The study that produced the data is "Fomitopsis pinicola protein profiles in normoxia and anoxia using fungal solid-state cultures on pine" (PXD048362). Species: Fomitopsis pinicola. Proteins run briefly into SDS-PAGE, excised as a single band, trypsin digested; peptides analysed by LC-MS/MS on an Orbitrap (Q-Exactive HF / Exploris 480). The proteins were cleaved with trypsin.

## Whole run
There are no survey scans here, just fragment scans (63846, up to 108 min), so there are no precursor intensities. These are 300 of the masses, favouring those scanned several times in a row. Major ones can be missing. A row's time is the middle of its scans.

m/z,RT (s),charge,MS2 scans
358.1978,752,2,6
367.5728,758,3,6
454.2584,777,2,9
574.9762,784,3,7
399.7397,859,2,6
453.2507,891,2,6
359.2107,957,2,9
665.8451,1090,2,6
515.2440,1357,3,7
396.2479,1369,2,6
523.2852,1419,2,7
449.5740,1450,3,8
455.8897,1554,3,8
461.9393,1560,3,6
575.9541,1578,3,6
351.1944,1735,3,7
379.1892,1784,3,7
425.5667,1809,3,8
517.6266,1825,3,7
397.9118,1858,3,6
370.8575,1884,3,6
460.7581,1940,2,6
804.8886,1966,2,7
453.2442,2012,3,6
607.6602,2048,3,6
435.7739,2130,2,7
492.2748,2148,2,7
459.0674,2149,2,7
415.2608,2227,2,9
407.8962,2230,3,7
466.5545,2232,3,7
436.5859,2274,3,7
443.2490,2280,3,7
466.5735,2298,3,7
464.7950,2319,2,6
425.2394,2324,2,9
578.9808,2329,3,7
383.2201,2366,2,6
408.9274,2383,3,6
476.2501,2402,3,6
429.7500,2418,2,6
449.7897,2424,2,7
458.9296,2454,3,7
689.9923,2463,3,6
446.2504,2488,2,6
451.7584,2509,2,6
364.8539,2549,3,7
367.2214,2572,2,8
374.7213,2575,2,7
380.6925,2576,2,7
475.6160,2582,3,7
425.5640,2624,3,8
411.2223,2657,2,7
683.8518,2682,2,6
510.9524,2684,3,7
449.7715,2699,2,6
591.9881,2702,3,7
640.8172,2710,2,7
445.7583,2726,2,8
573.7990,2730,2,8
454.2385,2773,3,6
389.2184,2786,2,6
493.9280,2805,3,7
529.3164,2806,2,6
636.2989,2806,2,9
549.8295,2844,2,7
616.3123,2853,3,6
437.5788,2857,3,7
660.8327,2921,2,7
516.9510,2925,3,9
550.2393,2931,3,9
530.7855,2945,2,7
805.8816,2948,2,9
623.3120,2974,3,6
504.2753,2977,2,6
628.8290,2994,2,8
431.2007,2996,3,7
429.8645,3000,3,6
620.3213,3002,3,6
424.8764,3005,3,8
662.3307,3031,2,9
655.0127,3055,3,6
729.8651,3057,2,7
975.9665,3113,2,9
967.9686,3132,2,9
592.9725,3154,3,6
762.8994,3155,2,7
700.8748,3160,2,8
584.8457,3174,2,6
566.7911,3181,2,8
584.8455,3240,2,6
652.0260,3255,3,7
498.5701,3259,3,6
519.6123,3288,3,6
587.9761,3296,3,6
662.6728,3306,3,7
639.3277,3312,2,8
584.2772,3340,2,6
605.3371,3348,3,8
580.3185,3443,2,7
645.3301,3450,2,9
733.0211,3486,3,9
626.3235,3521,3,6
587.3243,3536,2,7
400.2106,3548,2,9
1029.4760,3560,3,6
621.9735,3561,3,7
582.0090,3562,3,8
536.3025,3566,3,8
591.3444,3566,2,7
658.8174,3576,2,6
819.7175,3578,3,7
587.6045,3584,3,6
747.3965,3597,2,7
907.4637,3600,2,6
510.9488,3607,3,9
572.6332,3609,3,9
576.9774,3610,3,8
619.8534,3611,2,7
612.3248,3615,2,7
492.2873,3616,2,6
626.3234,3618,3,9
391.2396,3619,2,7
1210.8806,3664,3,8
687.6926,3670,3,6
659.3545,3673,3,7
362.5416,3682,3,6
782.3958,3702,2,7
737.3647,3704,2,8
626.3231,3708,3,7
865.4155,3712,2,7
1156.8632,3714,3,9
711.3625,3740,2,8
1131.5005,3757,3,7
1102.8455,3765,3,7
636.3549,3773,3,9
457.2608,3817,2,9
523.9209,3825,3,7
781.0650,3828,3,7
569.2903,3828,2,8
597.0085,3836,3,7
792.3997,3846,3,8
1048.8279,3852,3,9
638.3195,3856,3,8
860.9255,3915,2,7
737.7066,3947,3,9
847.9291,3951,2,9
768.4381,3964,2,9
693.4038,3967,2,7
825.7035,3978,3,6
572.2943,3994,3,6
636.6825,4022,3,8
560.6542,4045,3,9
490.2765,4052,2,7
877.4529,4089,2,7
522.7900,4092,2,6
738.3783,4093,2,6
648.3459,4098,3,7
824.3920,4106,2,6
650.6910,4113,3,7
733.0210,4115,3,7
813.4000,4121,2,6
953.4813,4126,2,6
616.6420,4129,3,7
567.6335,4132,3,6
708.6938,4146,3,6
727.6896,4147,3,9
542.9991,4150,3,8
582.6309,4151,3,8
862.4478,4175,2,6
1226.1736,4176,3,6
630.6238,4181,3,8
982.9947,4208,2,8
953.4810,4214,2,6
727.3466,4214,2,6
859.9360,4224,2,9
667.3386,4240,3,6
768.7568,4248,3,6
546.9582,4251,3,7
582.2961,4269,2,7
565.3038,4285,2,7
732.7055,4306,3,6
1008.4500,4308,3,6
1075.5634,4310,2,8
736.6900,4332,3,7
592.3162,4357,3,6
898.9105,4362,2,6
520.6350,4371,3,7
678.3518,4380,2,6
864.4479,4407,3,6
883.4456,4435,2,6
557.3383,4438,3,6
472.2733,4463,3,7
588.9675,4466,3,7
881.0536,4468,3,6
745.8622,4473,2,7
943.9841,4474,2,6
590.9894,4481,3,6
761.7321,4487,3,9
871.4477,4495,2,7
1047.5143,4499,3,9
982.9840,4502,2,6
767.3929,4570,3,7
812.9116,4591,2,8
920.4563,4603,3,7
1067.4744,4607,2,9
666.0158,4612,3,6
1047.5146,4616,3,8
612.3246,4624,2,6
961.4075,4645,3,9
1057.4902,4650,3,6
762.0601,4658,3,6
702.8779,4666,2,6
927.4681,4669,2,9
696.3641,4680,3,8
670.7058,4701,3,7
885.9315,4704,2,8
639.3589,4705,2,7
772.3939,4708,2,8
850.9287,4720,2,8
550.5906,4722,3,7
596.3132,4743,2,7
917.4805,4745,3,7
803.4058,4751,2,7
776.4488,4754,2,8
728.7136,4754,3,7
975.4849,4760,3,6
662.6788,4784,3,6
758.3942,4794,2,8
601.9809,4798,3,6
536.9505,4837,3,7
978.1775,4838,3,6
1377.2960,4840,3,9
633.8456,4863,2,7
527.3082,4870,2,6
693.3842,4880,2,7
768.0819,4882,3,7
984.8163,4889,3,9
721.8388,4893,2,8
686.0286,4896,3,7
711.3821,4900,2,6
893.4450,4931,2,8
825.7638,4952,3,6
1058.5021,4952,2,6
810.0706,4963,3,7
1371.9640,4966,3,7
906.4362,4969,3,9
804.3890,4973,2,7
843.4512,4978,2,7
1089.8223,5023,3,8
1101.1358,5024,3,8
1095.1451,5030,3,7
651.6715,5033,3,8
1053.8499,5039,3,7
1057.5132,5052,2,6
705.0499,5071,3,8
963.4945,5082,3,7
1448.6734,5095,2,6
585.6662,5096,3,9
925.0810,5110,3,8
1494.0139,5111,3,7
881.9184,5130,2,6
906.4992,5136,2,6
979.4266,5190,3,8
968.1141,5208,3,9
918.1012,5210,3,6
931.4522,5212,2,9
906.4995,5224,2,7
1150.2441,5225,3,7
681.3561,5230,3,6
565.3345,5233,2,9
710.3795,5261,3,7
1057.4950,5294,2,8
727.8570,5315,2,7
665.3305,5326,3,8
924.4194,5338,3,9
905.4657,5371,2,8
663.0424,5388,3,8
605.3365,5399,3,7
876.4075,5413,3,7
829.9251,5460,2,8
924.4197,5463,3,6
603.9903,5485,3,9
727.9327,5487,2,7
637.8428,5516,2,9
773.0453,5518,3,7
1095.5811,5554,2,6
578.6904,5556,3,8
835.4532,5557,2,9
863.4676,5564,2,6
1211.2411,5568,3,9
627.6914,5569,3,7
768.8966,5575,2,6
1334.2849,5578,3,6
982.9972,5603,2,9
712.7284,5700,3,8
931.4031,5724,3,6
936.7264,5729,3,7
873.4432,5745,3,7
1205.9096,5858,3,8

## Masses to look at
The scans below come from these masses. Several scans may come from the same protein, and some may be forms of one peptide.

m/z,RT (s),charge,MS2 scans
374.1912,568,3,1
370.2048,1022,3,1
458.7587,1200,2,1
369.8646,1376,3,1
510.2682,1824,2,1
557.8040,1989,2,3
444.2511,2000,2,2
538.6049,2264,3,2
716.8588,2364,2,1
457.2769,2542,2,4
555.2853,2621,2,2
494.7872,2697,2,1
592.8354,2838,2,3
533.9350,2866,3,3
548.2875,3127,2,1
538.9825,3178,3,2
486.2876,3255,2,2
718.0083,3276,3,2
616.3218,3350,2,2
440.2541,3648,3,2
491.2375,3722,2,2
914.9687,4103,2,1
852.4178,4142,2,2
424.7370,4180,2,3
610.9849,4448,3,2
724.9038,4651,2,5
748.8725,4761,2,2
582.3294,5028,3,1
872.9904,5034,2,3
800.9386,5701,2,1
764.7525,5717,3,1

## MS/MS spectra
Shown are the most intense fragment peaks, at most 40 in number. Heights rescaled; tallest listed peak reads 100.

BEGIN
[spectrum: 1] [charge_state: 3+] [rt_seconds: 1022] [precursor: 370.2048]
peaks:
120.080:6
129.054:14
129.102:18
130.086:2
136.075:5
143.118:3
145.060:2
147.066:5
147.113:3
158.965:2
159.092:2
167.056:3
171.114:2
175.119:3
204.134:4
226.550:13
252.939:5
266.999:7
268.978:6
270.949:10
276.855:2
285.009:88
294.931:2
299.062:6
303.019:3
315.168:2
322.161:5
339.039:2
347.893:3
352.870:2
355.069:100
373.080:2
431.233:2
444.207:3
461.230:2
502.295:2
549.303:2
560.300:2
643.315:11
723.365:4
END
Best hit: SGLKYVQEGK
Probability: 0.90
Lower-ranked matches: none found
Protein: Carboxylic ester hydrolase (FOMPIDRAFT_1156199, S8EJQ6, Fomitopsis schrenkii)
Peak identities:
- y1-H2O, 129.102
- y1-NH3, 130.086
- Imm-Y, 136.075
- b2, 145.060
- y1, 147.113
- y2, 204.134
- y3-H2O, 315.168
- y4-NH3, 444.207
- y4, 461.230
- b5, 549.303
- y5, 560.300
- y6, 723.365

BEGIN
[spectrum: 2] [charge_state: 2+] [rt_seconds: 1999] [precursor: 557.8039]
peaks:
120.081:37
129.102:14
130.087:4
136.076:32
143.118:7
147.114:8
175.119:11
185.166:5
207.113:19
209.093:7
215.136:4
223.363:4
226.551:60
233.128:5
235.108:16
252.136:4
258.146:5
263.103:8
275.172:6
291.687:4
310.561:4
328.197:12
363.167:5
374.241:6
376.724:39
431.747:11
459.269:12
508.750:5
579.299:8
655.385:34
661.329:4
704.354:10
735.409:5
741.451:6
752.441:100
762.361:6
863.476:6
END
Best hit: YAQPPVGNLR
Probability: 0.99
Lower-ranked matches: none found
Protein: Carboxylic ester hydrolase (FOMPIDRAFT_1156199, S8EJQ6, Fomitopsis schrenkii)
Peak identities:
- Imm-Y, 136.076
- y1, 175.119
- a2, 207.113
- b2, 235.108
- y6(2+), 328.197
- b3, 363.167
- y7(2+), 376.724
- y4, 459.269
- y6, 655.385
- y7-NH3, 735.409
- y7, 752.441
- y8-NH3, 863.476

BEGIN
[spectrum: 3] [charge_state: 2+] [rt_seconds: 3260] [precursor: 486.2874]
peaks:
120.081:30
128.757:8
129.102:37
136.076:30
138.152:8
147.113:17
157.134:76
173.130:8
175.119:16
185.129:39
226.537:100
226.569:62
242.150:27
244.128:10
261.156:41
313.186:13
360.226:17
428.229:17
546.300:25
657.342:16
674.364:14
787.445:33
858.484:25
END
Best hit: LALQWVNK
Probability: 0.99
Lower-ranked matches: none found
Protein: Carboxylic ester hydrolase (FOMPIDRAFT_1156199, S8EJQ6, Fomitopsis schrenkii)
Peak identities:
- y1-H2O, 129.102
- y1, 147.113
- a2, 157.134
- b2, 185.129
- internal LQ, 242.150
- y2-NH3, 244.128
- y2, 261.156
- internal ALQ, 313.186
- y3, 360.226
- internal LQW, 428.229
- y4, 546.300
- y5-NH3, 657.342
- y5, 674.364
- y6, 787.445
- y7, 858.484

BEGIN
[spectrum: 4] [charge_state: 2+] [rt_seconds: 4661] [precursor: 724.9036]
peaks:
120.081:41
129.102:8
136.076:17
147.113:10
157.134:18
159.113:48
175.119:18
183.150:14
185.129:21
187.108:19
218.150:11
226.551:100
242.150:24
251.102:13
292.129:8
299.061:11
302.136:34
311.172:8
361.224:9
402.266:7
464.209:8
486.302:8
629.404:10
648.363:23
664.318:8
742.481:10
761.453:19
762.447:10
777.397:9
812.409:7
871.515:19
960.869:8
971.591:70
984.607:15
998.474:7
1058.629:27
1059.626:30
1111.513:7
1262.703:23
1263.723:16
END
Best hit: SVDYLELQVAIAK
Probability: 0.99
Lower-ranked matches: none found
Protein: Carboxylic ester hydrolase (FOMPIDRAFT_1156199, S8EJQ6, Fomitopsis schrenkii)
Peak identities:
- y1-H2O, 129.102
- Imm-Y, 136.076
- y1, 147.113
- a2, 159.113
- b2, 187.108
- y2, 218.150
- b3, 302.136
- y4, 402.266
- y6, 629.404
- y7, 742.481
- y8, 871.515
- y9, 984.607
- y11, 1262.703

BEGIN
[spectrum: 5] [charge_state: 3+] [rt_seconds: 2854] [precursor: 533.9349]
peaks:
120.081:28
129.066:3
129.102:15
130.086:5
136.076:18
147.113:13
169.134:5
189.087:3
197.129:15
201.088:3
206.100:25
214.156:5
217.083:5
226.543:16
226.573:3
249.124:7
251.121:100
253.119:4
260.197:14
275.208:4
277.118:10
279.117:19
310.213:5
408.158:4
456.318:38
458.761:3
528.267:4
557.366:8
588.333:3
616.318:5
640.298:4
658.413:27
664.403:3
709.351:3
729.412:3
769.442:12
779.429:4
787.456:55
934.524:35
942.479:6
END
Best hit: QISEAEYDEFIKK
Probability: 0.90
Lower-ranked matches: none found
Protein: 5-methyltetrahydropteroyltriglutamate--homocysteine S-methyltransferase (FOMPIDRAFT_1022298, S8EFF6, Fomitopsis schrenkii)
Peak identities:
- Imm-F, 120.081
- y1-H2O, 129.102
- y1-NH3, 130.086
- Imm-Y, 136.076
- y1, 147.113
- a2, 214.156
- y2, 275.208
- b6-H2O, 640.298
- y5, 664.403
- y6, 779.429
Another precursor seems to contribute: MFETTPVIK, 2+, precursor 533.29. Ions: y2 260.197, b2 279.117, b3 408.158, y4 456.318, y5 557.366, y6 658.413, y7 787.456, y8 934.524

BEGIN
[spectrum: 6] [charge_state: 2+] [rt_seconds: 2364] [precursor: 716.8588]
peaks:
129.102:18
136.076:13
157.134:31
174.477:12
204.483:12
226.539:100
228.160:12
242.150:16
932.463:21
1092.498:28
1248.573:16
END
Best hit: AIGVC[Carbamidomethyl]GETELANAK
Probability: 0.90
Lower-ranked matches: none found
Protein: chitin synthase (FOMPIDRAFT_1028873, S8EFZ4, Fomitopsis schrenkii)
Peak identities:
- y1-H2O, 129.102
- a2, 157.134
- b3, 242.150
- y9, 932.463
- y10, 1092.498
- y12, 1248.573

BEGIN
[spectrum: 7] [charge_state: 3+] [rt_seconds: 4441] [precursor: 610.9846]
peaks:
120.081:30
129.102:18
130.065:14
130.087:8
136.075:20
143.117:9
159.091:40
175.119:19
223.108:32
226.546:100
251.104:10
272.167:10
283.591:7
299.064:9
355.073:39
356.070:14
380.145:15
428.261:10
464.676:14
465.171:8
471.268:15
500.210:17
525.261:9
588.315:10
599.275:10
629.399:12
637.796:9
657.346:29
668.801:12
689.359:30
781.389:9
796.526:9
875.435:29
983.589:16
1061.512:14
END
Best hit: RLASFQGDWLWQAPR
Probability: 0.99
Lower-ranked matches: none found
Protein: Carboxylic ester hydrolase (FOMPIDRAFT_1156199, S8EJQ6, Fomitopsis schrenkii)
Peak identities:
- Imm-F, 120.081
- Imm-W, 159.091
- y1, 175.119
- b4, 428.261
- y4, 471.268
- y5, 657.346
- y13(2+), 781.389
- b8, 875.435
- b9, 1061.512

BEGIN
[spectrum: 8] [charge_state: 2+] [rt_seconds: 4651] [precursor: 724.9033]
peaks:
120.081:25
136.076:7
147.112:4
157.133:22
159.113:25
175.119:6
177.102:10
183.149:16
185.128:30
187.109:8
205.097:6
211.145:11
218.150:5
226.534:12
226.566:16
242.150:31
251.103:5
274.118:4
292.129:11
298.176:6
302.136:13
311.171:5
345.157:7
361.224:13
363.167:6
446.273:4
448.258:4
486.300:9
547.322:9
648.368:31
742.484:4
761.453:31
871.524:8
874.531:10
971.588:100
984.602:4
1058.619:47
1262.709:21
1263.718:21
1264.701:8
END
The same precursor as scan 4 and at about the same time. Shared peaks include scan 4's b2, b3, y1, y2, y7, y8, y9 and y11.
Best hit: SVDYLELQVAIAK
Probability: 0.99
Lower-ranked matches: none found
Protein: Carboxylic ester hydrolase (FOMPIDRAFT_1156199, S8EJQ6, Fomitopsis schrenkii)
Peak identities:
- Imm-Y, 136.076
- y1, 147.112
- a2, 159.113
- b2, 187.109
- y2, 218.150
- b3, 302.136
- y7, 742.484
- y8, 871.524
- y9, 984.602
- y11, 1262.709
- y11 M+1, 1263.718

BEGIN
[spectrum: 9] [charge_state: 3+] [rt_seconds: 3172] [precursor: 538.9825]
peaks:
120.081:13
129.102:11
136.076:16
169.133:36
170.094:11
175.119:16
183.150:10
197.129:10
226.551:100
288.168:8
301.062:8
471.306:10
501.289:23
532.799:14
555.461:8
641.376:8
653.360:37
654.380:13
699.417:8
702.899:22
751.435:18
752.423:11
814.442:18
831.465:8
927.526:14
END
Best hit: LPVAGLHIDLDRAPK
Probability: 0.99
Lower-ranked matches: none found
Protein: 5-methyltetrahydropteroyltriglutamate--homocysteine S-methyltransferase (FOMPIDRAFT_1022298, S8EFF6, Fomitopsis schrenkii)
Peak identities:
- y1-H2O, 129.102
- a2, 183.150
- y4, 471.306
- y14(3+), 501.289
- y9(2+), 532.799
- y12(2+), 653.360
- y6, 699.417
- y13(2+), 702.899
- y14(2+), 751.435
- y7, 814.442
- y8, 927.526

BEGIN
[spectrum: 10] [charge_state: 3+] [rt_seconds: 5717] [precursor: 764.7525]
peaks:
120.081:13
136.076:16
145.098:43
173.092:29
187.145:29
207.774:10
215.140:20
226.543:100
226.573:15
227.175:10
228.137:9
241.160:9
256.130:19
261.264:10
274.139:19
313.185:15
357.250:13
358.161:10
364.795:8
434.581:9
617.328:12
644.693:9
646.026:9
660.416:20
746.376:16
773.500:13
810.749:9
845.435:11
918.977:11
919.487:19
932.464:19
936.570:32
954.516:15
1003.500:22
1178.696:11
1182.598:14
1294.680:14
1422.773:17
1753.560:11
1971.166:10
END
Best hit: not identified

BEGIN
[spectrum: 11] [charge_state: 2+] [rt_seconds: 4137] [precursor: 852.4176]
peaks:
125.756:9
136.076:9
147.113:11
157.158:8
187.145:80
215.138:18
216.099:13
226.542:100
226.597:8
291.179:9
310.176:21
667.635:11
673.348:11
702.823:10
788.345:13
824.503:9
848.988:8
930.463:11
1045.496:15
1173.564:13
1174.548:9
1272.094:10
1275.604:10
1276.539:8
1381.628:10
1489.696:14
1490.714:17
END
Best hit: TISQTQDAWSYIYK
Probability: 0.99
Lower-ranked matches: none found
Protein: Carboxylic ester hydrolase (FOMPIDRAFT_1156199, S8EJQ6, Fomitopsis schrenkii)
Peak identities:
- Imm-Y, 136.076
- y1, 147.113
- a2, 187.145
- b2, 215.138
- internal SQ, 216.099
- y2, 310.176
- y5, 673.348
- y7, 930.463
- y8, 1045.496
- y9, 1173.564
- y12, 1489.696

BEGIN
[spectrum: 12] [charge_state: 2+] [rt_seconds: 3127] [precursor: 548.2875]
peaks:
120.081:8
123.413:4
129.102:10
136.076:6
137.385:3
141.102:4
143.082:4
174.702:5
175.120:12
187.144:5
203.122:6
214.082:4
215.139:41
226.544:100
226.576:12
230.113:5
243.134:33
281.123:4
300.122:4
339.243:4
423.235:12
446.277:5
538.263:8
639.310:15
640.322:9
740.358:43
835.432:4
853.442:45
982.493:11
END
Best hit: LEITTDTFR
Probability: 0.99
Lower-ranked matches: none found
Protein: Carboxylic ester hydrolase (FOMPIDRAFT_1156199, S8EJQ6, Fomitopsis schrenkii)
Peak identities:
- Imm-F, 120.081
- y1, 175.120
- a2, 215.139
- b2, 243.134
- y3, 423.235
- y4, 538.263
- y5, 639.310
- y6, 740.358
- y7-H2O, 835.432
- y7, 853.442
- y8, 982.493

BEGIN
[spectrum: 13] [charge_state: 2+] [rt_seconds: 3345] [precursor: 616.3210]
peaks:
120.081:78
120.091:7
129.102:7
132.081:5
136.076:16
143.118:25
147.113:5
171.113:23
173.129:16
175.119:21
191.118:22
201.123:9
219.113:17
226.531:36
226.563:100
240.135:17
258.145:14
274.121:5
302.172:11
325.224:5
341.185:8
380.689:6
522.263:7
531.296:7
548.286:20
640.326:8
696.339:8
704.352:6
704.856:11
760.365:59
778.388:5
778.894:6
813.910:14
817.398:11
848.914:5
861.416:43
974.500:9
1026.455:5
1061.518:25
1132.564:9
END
Best hit: VASITPDMLER
Probability: 0.99
Lower-ranked matches: none found
Protein: 5-methyltetrahydropteroyltriglutamate--homocysteine S-methyltransferase (FOMPIDRAFT_1022298, S8EFF6, Fomitopsis schrenkii)
Peak identities:
- a2, 143.118
- b2, 171.113
- y1, 175.119
- b3-H2O, 240.135
- b3, 258.145
- internal SIT, 302.172
- y6(2+), 380.689
- y9-H2O(2+), 522.263
- y4, 548.286
- y6, 760.365
- y7, 861.416
- y8, 974.500
- y10, 1132.564

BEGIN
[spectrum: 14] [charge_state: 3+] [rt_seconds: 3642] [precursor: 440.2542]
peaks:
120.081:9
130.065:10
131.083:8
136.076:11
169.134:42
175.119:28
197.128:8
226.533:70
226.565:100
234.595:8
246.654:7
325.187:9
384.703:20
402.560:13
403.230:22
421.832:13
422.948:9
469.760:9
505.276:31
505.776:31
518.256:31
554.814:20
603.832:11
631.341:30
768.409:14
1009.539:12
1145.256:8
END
Compared with scan 9, the neutral mass is about 296.18 Da lighter. Moved by the same mass, divided by the ion's charge: scan 9's y4 to 175.119 (y1 here), y6 to 403.230 (y3 here), y7 to 518.256 (y4 here), y8 to 631.341 (y5 here), y9(2+) to 384.703 (y6(2+) here).
Best hit: LPVAGLHIDLDR
Probability: 0.99
Lower-ranked matches: none found
Protein: 5-methyltetrahydropteroyltriglutamate--homocysteine S-methyltransferase (FOMPIDRAFT_1022298, S8EFF6, Fomitopsis schrenkii)
Peak identities:
- y1, 175.119
- internal PVAG, 325.187
- y6(2+), 384.703
- y11(3+), 402.560
- y3, 403.230
- y8(2+), 469.760
- y9(2+), 505.276
- y9(2+) M+1, 505.776
- y4, 518.256
- y10(2+), 554.814
- y5, 631.341
- y9, 1009.539

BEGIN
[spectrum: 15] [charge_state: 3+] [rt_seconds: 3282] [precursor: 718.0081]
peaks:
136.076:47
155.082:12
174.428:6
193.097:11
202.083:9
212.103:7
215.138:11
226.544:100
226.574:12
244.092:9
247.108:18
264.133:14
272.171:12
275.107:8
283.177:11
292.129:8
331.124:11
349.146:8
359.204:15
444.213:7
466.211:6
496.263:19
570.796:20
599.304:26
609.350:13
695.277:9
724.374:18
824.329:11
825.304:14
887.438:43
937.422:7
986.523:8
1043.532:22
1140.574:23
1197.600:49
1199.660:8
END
Best hit: QYGYSNEIGPGVYDIHSPR
Probability: 0.99
Lower-ranked matches: none found
Protein: 5-methyltetrahydropteroyltriglutamate--homocysteine S-methyltransferase (FOMPIDRAFT_1022298, S8EFF6, Fomitopsis schrenkii)
Peak identities:
- Imm-Y, 136.076
- internal GP, 155.082
- internal SN, 202.083
- internal GPG, 212.103
- internal NE, 244.092
- a2, 264.133
- y2, 272.171
- b2-NH3, 275.107
- b2, 292.129
- internal SNE, 331.124
- b3, 349.146
- y3, 359.204
- y4, 496.263
- y10(2+), 570.796
- y11(2+), 599.304
- y5, 609.350
- b6-H2O, 695.277
- y6, 724.374
- b7-H2O, 824.329
- b7-NH3, 825.304
- y7, 887.438
- y9, 1043.532
- y10, 1140.574
- y11, 1197.600

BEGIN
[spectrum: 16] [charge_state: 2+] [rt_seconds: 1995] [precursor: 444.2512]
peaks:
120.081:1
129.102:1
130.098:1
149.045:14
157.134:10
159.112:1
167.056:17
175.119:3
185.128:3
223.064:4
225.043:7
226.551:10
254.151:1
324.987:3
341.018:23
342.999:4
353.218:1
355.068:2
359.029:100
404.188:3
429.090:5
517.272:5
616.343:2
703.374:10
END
Best hit: AISVLGGDR
Probability: 0.99
Lower-ranked matches: none found
Protein: 5-methyltetrahydropteroyltriglutamate--homocysteine S-methyltransferase (FOMPIDRAFT_1022298, S8EFF6, Fomitopsis schrenkii)
Peak identities:
- a2, 157.134
- y1, 175.119
- b2, 185.128
- b3-H2O, 254.151
- b4-H2O, 353.218
- y4, 404.188
- y5, 517.272
- y6, 616.343
- y7, 703.374

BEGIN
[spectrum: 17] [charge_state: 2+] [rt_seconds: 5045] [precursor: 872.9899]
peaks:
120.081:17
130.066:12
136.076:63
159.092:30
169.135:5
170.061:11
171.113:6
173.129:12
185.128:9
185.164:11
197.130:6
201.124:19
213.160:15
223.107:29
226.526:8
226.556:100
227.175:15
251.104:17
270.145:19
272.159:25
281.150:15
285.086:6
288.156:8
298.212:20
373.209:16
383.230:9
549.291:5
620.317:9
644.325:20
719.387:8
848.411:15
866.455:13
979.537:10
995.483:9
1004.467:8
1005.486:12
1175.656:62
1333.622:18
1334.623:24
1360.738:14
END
Best hit: SLALGQPVIFVAPNYR
Probability: 0.99
Lower-ranked matches: none found
Protein: Carboxylic ester hydrolase (FOMPIDRAFT_1156199, S8EJQ6, Fomitopsis schrenkii)
Peak identities:
- Imm-F, 120.081
- Imm-Y, 136.076
- a2, 173.129
- b2, 201.124
- b3, 272.159
- internal LAL, 298.212
- y5, 620.317
- y6, 719.387
- y7, 866.455
- y8, 979.537
- y10, 1175.656
- y12, 1360.738

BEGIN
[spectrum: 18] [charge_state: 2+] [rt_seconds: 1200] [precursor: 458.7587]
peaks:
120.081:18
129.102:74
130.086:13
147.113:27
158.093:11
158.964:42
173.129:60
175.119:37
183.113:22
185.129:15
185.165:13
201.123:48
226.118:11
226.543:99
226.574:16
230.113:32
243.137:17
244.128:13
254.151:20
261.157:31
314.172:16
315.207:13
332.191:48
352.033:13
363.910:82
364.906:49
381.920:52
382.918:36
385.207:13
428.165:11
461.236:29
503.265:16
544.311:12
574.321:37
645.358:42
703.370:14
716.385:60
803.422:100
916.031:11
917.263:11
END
Best hit: ISAALEANK
Probability: 0.99
Lower-ranked matches: none found
Protein: 5-methyltetrahydropteroyltriglutamate--homocysteine S-methyltransferase (FOMPIDRAFT_1022298, S8EFF6, Fomitopsis schrenkii)
Peak identities:
- y1-H2O, 129.102
- y1-NH3, 130.086
- y1, 147.113
- a2, 173.129
- b2-H2O, 183.113
- internal AL, 185.129
- b2, 201.123
- internal SAA, 230.113
- y2-NH3, 244.128
- b3-H2O, 254.151
- y2, 261.157
- y6-H2O(2+), 314.172
- y3, 332.191
- internal AALE, 385.207
- y4, 461.236
- y5, 574.321
- y6, 645.358
- y7, 716.385
- y8, 803.422

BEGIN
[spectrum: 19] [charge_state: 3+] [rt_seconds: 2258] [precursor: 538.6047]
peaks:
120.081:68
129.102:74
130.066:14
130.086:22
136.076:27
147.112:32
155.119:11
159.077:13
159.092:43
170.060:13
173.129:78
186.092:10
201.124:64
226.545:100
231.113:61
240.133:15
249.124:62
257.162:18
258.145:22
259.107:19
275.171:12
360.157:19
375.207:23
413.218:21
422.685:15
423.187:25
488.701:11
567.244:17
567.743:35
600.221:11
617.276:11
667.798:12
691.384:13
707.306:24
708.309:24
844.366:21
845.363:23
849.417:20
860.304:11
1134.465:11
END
Best hit: WSSYAQSLTSKPMK
Probability: 0.60
Lower-ranked matches: none found
Protein: 5-methyltetrahydropteroyltriglutamate--homocysteine S-methyltransferase (FOMPIDRAFT_1022298, S8EFF6, Fomitopsis schrenkii), if the peptide is right
Peak identities:
- y1-H2O, 129.102
- y1-NH3, 130.086
- Imm-Y, 136.076
- y1, 147.112
- Imm-W, 159.092
- y3, 375.207
- y6, 691.384

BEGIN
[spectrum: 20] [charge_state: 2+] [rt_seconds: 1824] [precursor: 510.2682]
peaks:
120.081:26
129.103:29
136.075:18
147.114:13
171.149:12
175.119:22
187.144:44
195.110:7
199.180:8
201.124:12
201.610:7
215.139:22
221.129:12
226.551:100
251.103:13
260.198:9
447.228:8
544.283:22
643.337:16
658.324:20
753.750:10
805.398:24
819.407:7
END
Best hit: TLFNPNASR
Probability: 0.95
Lower-ranked matches: none found
Protein: chitin synthase (FOMPIDRAFT_1028873, S8EFZ4, Fomitopsis schrenkii)
Peak identities:
- Imm-F, 120.081
- y1, 175.119
- a2, 187.144
- b2, 215.139
- y4, 447.228
- y5, 544.283
- y6, 658.324
- y7, 805.398

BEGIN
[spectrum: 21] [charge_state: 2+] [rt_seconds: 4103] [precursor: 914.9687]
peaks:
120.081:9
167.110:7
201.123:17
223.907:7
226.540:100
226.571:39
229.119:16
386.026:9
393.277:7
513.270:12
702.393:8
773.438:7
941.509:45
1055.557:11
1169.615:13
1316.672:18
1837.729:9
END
Best hit: DIVNAFNNPAAAQASGIR
Probability: 0.90
Lower-ranked matches: none found
Protein: Profilin (FOMPIDRAFT_1021623, S8G3B7, Fomitopsis schrenkii)
Peak identities:
- Imm-F, 120.081
- a2, 201.123
- b2, 229.119
- b5, 513.270
- y7, 702.393
- y8, 773.438
- y10, 941.509
- y11, 1055.557
- y12, 1169.615
- y13, 1316.672

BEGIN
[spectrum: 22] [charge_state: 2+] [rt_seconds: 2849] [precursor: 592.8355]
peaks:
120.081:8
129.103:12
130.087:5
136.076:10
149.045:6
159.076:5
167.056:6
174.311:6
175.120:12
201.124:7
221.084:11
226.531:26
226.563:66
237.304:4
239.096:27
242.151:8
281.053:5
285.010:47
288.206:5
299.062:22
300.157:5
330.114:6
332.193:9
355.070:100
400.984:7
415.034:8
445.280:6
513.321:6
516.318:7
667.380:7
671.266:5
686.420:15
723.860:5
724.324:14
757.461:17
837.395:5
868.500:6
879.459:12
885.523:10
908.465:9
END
Best hit: ADLQAGLALGQK
Probability: 0.99
Lower-ranked matches: none found
Protein: 5-methyltetrahydropteroyltriglutamate--homocysteine S-methyltransferase (FOMPIDRAFT_1022298, S8EFF6, Fomitopsis schrenkii)
Peak identities:
- y1-H2O, 129.103
- y1-NH3, 130.087
- a2, 159.076
- b3, 300.157
- y3, 332.193
- y4, 445.280
- y5, 516.318
- y7, 686.420
- y8, 757.461
- y9-NH3, 868.500
- y9, 885.523

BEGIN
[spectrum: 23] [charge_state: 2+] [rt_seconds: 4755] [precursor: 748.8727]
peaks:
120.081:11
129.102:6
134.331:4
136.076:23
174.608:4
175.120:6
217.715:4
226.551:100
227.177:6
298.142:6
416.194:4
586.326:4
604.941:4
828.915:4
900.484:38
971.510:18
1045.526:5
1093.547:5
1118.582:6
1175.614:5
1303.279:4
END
Best hit: YGTGFAPLDEALSR
Probability: 0.90
Lower-ranked matches: none found
Protein: Imidazoleglycerol-phosphate dehydratase (DAEQUDRAFT_343695, A0A165PGE6, Daedalea quercina)
Peak identities:
- Imm-F, 120.081
- Imm-Y, 136.076
- y1, 175.120
- y8, 900.484
- y9, 971.510
- y10, 1118.582
- y11, 1175.614

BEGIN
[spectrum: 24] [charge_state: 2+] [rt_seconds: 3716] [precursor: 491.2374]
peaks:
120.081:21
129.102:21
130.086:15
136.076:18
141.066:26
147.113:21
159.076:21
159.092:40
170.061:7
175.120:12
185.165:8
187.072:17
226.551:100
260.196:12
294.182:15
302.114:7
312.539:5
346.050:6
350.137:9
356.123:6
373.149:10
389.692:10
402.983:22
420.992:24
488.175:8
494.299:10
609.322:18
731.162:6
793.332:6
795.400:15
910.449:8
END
Best hit: ADWDAYLK
Probability: 0.99
Lower-ranked matches: none found
Protein: 5-methyltetrahydropteroyltriglutamate--homocysteine S-methyltransferase (FOMPIDRAFT_1022298, S8EFF6, Fomitopsis schrenkii)
Peak identities:
- y1-H2O, 129.102
- y1-NH3, 130.086
- Imm-Y, 136.076
- y1, 147.113
- a2, 159.076
- Imm-W, 159.092
- b2, 187.072
- y2, 260.196
- internal DW, 302.114
- b3, 373.149
- y6-NH3(2+), 389.692
- b4, 488.175
- y4, 494.299
- y5, 609.322
- y6, 795.400

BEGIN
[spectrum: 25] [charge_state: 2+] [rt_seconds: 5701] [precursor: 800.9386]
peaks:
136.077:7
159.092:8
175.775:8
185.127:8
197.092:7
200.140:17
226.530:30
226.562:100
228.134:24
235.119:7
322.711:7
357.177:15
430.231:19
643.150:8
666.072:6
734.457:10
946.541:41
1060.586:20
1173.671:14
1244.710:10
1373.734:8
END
Best hit: NLEALNPDFVSLLR
Probability: 0.90
Lower-ranked matches: none found
Protein: chitin synthase (FOMPIDRAFT_1028873, S8EFZ4, Fomitopsis schrenkii)
Peak identities:
- internal AL, 185.127
- a2, 200.140
- b2, 228.134
- b3, 357.177
- y6, 734.457
- y8, 946.541
- y9, 1060.586
- y10, 1173.671
- y11, 1244.710
- y12, 1373.734

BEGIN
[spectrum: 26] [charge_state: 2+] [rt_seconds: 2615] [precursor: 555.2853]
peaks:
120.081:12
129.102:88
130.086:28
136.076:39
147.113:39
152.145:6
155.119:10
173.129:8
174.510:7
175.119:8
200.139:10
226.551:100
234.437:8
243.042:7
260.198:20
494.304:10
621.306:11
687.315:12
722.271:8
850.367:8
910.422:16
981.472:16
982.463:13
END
Compared with scan 24, the neutral mass is about 128.10 Da heavier. Shared peaks include that scan's y1, y2 and y4.
Best hit: KADWDAYLK
Probability: 0.99
Lower-ranked matches: none found
Protein: 5-methyltetrahydropteroyltriglutamate--homocysteine S-methyltransferase (FOMPIDRAFT_1022298, S8EFF6, Fomitopsis schrenkii)
Peak identities:
- y1-H2O, 129.102
- y1-NH3, 130.086
- Imm-Y, 136.076
- y1, 147.113
- b2, 200.139
- y2, 260.198
- y4, 494.304
- b6, 687.315
- b7, 850.367
- y7, 910.422
- y8, 981.472

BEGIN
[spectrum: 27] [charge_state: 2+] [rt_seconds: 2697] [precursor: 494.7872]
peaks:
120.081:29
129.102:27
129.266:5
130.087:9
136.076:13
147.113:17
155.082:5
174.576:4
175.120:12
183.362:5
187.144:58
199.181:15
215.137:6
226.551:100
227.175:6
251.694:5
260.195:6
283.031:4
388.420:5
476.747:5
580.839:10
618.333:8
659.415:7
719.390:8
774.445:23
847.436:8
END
Best hit: TIDSLAQLK
Probability: 0.80
Lower-ranked matches: none found
Protein: chitin synthase (FOMPIDRAFT_1028873, S8EFZ4, Fomitopsis schrenkii), if the peptide is right
Peak identities:
- y1-H2O, 129.102
- y1-NH3, 130.087
- y1, 147.113
- a2, 187.144
- b2, 215.137
- y2, 260.195
- y6, 659.415
- y7, 774.445

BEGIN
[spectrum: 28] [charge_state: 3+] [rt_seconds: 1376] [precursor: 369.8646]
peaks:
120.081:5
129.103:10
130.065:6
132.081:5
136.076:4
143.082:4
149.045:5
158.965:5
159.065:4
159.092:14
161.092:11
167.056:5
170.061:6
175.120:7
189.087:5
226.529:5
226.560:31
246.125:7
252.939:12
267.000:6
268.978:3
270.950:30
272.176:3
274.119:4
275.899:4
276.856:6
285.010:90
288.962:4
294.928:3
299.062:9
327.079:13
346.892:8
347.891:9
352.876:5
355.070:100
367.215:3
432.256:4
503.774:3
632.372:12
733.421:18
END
Best hit: TSWTSLKER
Probability: 0.99
Lower-ranked matches: none found
Protein: 5-methyltetrahydropteroyltriglutamate--homocysteine S-methyltransferase (FOMPIDRAFT_1022298, S8EFF6, Fomitopsis schrenkii)
Peak identities:
- Imm-W, 159.092
- a2, 161.092
- y1, 175.120
- b2, 189.087
- y6(2+), 367.215
- y3, 432.256
- y8(2+), 503.774
- y5, 632.372
- y6, 733.421

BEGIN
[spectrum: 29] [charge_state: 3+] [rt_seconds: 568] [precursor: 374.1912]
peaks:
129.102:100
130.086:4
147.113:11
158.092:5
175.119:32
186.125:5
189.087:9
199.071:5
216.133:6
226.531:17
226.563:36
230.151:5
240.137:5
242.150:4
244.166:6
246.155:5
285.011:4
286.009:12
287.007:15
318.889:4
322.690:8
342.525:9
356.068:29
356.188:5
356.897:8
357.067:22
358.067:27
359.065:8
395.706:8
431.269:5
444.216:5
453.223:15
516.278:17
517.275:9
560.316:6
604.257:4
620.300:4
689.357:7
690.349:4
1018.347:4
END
Best hit: SKDTEEQKR
Probability: 0.99
Lower-ranked matches: none found
Protein: chitin synthase (FOMPIDRAFT_1028873, S8EFZ4, Fomitopsis schrenkii)
Peak identities:
- y1-NH3, 158.092
- y1, 175.119
- b2, 216.133
- y6(2+), 395.706
- y3, 431.269
- y7-H2O(2+), 444.216
- y7(2+), 453.223
- y8(2+), 517.275
- y4, 560.316
- y5, 689.357

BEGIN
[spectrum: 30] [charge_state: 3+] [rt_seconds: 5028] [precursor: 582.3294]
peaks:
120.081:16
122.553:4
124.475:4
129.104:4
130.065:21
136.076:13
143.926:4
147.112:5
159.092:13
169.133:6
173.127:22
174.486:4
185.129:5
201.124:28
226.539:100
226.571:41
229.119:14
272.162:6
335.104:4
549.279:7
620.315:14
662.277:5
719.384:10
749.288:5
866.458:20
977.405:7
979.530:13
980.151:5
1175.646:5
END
The same neutral mass as scan 17, at another charge and at about the same time. Recurring here: that scan's b2, b3, y5, y6, y7, y8 and y10.
Best hit: SLALGQPVIFVAPNYR
Probability: 0.99
Lower-ranked matches: none found
Protein: Carboxylic ester hydrolase (FOMPIDRAFT_1156199, S8EJQ6, Fomitopsis schrenkii)
Peak identities:
- Imm-F, 120.081
- Imm-Y, 136.076
- a2, 173.127
- b2, 201.124
- b3, 272.162
- y4, 549.279
- y5, 620.315
- y6, 719.384
- y7, 866.458
- y8, 979.530
- y10, 1175.646

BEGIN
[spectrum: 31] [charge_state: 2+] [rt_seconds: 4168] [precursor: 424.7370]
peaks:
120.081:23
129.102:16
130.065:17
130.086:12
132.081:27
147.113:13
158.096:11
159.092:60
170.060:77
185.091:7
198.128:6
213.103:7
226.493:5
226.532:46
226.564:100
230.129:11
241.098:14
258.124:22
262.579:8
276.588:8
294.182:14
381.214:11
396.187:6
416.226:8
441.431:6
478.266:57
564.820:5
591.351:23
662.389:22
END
Best hit: WALPSFK
Probability: 0.99
Lower-ranked matches: none found
Protein: 5-methyltetrahydropteroyltriglutamate--homocysteine S-methyltransferase (FOMPIDRAFT_1022298, S8EFF6, Fomitopsis schrenkii)
Peak identities:
- Imm-F, 120.081
- y1-H2O, 129.102
- y1-NH3, 130.086
- y1, 147.113
- Imm-W, 159.092
- internal PS, 185.091
- a2, 230.129
- b2, 258.124
- y2, 294.182
- y3, 381.214
- prec-NH3(2+), 416.226
- y4, 478.266
- y5, 591.351
- y6, 662.389

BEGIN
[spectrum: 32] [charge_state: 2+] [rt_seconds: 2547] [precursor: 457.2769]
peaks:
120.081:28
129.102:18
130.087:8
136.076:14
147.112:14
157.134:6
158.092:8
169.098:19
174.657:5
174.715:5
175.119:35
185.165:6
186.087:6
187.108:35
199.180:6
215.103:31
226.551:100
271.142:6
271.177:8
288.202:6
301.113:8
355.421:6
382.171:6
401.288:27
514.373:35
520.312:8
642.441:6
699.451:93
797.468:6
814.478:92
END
Best hit: VDGQILLR
Probability: 0.99
Lower-ranked matches: none found
Protein: Carboxylic ester hydrolase (FOMPIDRAFT_1156199, S8EJQ6, Fomitopsis schrenkii)
Peak identities:
- y1-NH3, 158.092
- y1, 175.119
- internal GQ, 186.087
- a2, 187.108
- b2, 215.103
- y2-NH3, 271.177
- y2, 288.202
- internal DGQ, 301.113
- b4-H2O, 382.171
- y3, 401.288
- y4, 514.373
- y6, 699.451
- y7, 814.478

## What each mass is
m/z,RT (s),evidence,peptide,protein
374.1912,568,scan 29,SKDTEEQKR,chitin synthase (S8EFZ4)
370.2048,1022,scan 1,SGLKYVQEGK,Carboxylic ester hydrolase (S8EJQ6)
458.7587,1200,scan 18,ISAALEANK,5-methyltetrahydropteroyltriglutamate--homocysteine S-methyltransferase (S8EFF6)
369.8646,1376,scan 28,TSWTSLKER,5-methyltetrahydropteroyltriglutamate--homocysteine S-methyltransferase (S8EFF6)
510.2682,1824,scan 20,TLFNPNASR,chitin synthase (S8EFZ4)
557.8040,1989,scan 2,YAQPPVGNLR,Carboxylic ester hydrolase (S8EJQ6)
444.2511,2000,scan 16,AISVLGGDR,5-methyltetrahydropteroyltriglutamate--homocysteine S-methyltransferase (S8EFF6)
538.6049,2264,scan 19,WSSYAQSLTSKPMK (uncertain),"5-methyltetrahydropteroyltriglutamate--homocysteine S-methyltransferase (S8EFF6), if the peptide is right"
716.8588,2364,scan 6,AIGVC[Carbamidomethyl]GETELANAK,chitin synthase (S8EFZ4)
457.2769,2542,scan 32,VDGQILLR,Carboxylic ester hydrolase (S8EJQ6)
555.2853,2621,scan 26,KADWDAYLK,5-methyltetrahydropteroyltriglutamate--homocysteine S-methyltransferase (S8EFF6)
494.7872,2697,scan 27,TIDSLAQLK (uncertain),"chitin synthase (S8EFZ4), if the peptide is right"
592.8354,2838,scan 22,ADLQAGLALGQK,5-methyltetrahydropteroyltriglutamate--homocysteine S-methyltransferase (S8EFF6)
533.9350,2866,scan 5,QISEAEYDEFIKK,5-methyltetrahydropteroyltriglutamate--homocysteine S-methyltransferase (S8EFF6)
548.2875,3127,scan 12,LEITTDTFR,Carboxylic ester hydrolase (S8EJQ6)
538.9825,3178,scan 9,LPVAGLHIDLDRAPK,5-methyltetrahydropteroyltriglutamate--homocysteine S-methyltransferase (S8EFF6)
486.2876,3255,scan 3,LALQWVNK,Carboxylic ester hydrolase (S8EJQ6)
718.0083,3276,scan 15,QYGYSNEIGPGVYDIHSPR,5-methyltetrahydropteroyltriglutamate--homocysteine S-methyltransferase (S8EFF6)
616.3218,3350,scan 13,VASITPDMLER,5-methyltetrahydropteroyltriglutamate--homocysteine S-methyltransferase (S8EFF6)
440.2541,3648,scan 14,LPVAGLHIDLDR,5-methyltetrahydropteroyltriglutamate--homocysteine S-methyltransferase (S8EFF6)
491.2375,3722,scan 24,ADWDAYLK,5-methyltetrahydropteroyltriglutamate--homocysteine S-methyltransferase (S8EFF6)
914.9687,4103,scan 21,DIVNAFNNPAAAQASGIR,Profilin (S8G3B7)
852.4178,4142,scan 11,TISQTQDAWSYIYK,Carboxylic ester hydrolase (S8EJQ6)
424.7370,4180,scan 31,WALPSFK,5-methyltetrahydropteroyltriglutamate--homocysteine S-methyltransferase (S8EFF6)
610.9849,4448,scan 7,RLASFQGDWLWQAPR,Carboxylic ester hydrolase (S8EJQ6)
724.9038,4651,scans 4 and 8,SVDYLELQVAIAK,Carboxylic ester hydrolase (S8EJQ6)
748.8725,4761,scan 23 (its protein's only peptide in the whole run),YGTGFAPLDEALSR,Imidazoleglycerol-phosphate dehydratase (A0A165PGE6) (rests on one peptide)
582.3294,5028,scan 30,SLALGQPVIFVAPNYR,Carboxylic ester hydrolase (S8EJQ6)
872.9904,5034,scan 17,SLALGQPVIFVAPNYR,Carboxylic ester hydrolase (S8EJQ6)
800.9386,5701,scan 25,NLEALNPDFVSLLR,chitin synthase (S8EFZ4)
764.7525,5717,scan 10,not assigned,-

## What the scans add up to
- Scans 1, 2, 3, 4, 7, 8, 11, 12, 17, 30 and 32: 9 peptides of Carboxylic ester hydrolase (FOMPIDRAFT_1156199, S8EJQ6, Fomitopsis schrenkii). These scans cover residues 57-66, 162-177, 204-211, 294-306, 324-341, 420-434, 440-453 and 533-541 of its 556 residues.
- Scans 5, 9, 13, 14, 15, 16, 18, 22, 24, 26, 28 and 31: 12 peptides of 5-methyltetrahydropteroyltriglutamate--homocysteine S-methyltransferase (FOMPIDRAFT_1022298, S8EFF6, Fomitopsis schrenkii). These scans cover residues 45-53, 259-273, 302-322, 377-385, 406-416, 461-473, 621-636 and 689-707 of its 765 residues. Scan 19 may belong here too.
- Scans 6, 20, 25 and 29: 4 peptides of chitin synthase (FOMPIDRAFT_1028873, S8EFZ4, Fomitopsis schrenkii). These scans cover residues 127-135, 498-511, 738-746 and 1416-1429 of its 1812 residues. Scan 27 may belong here too.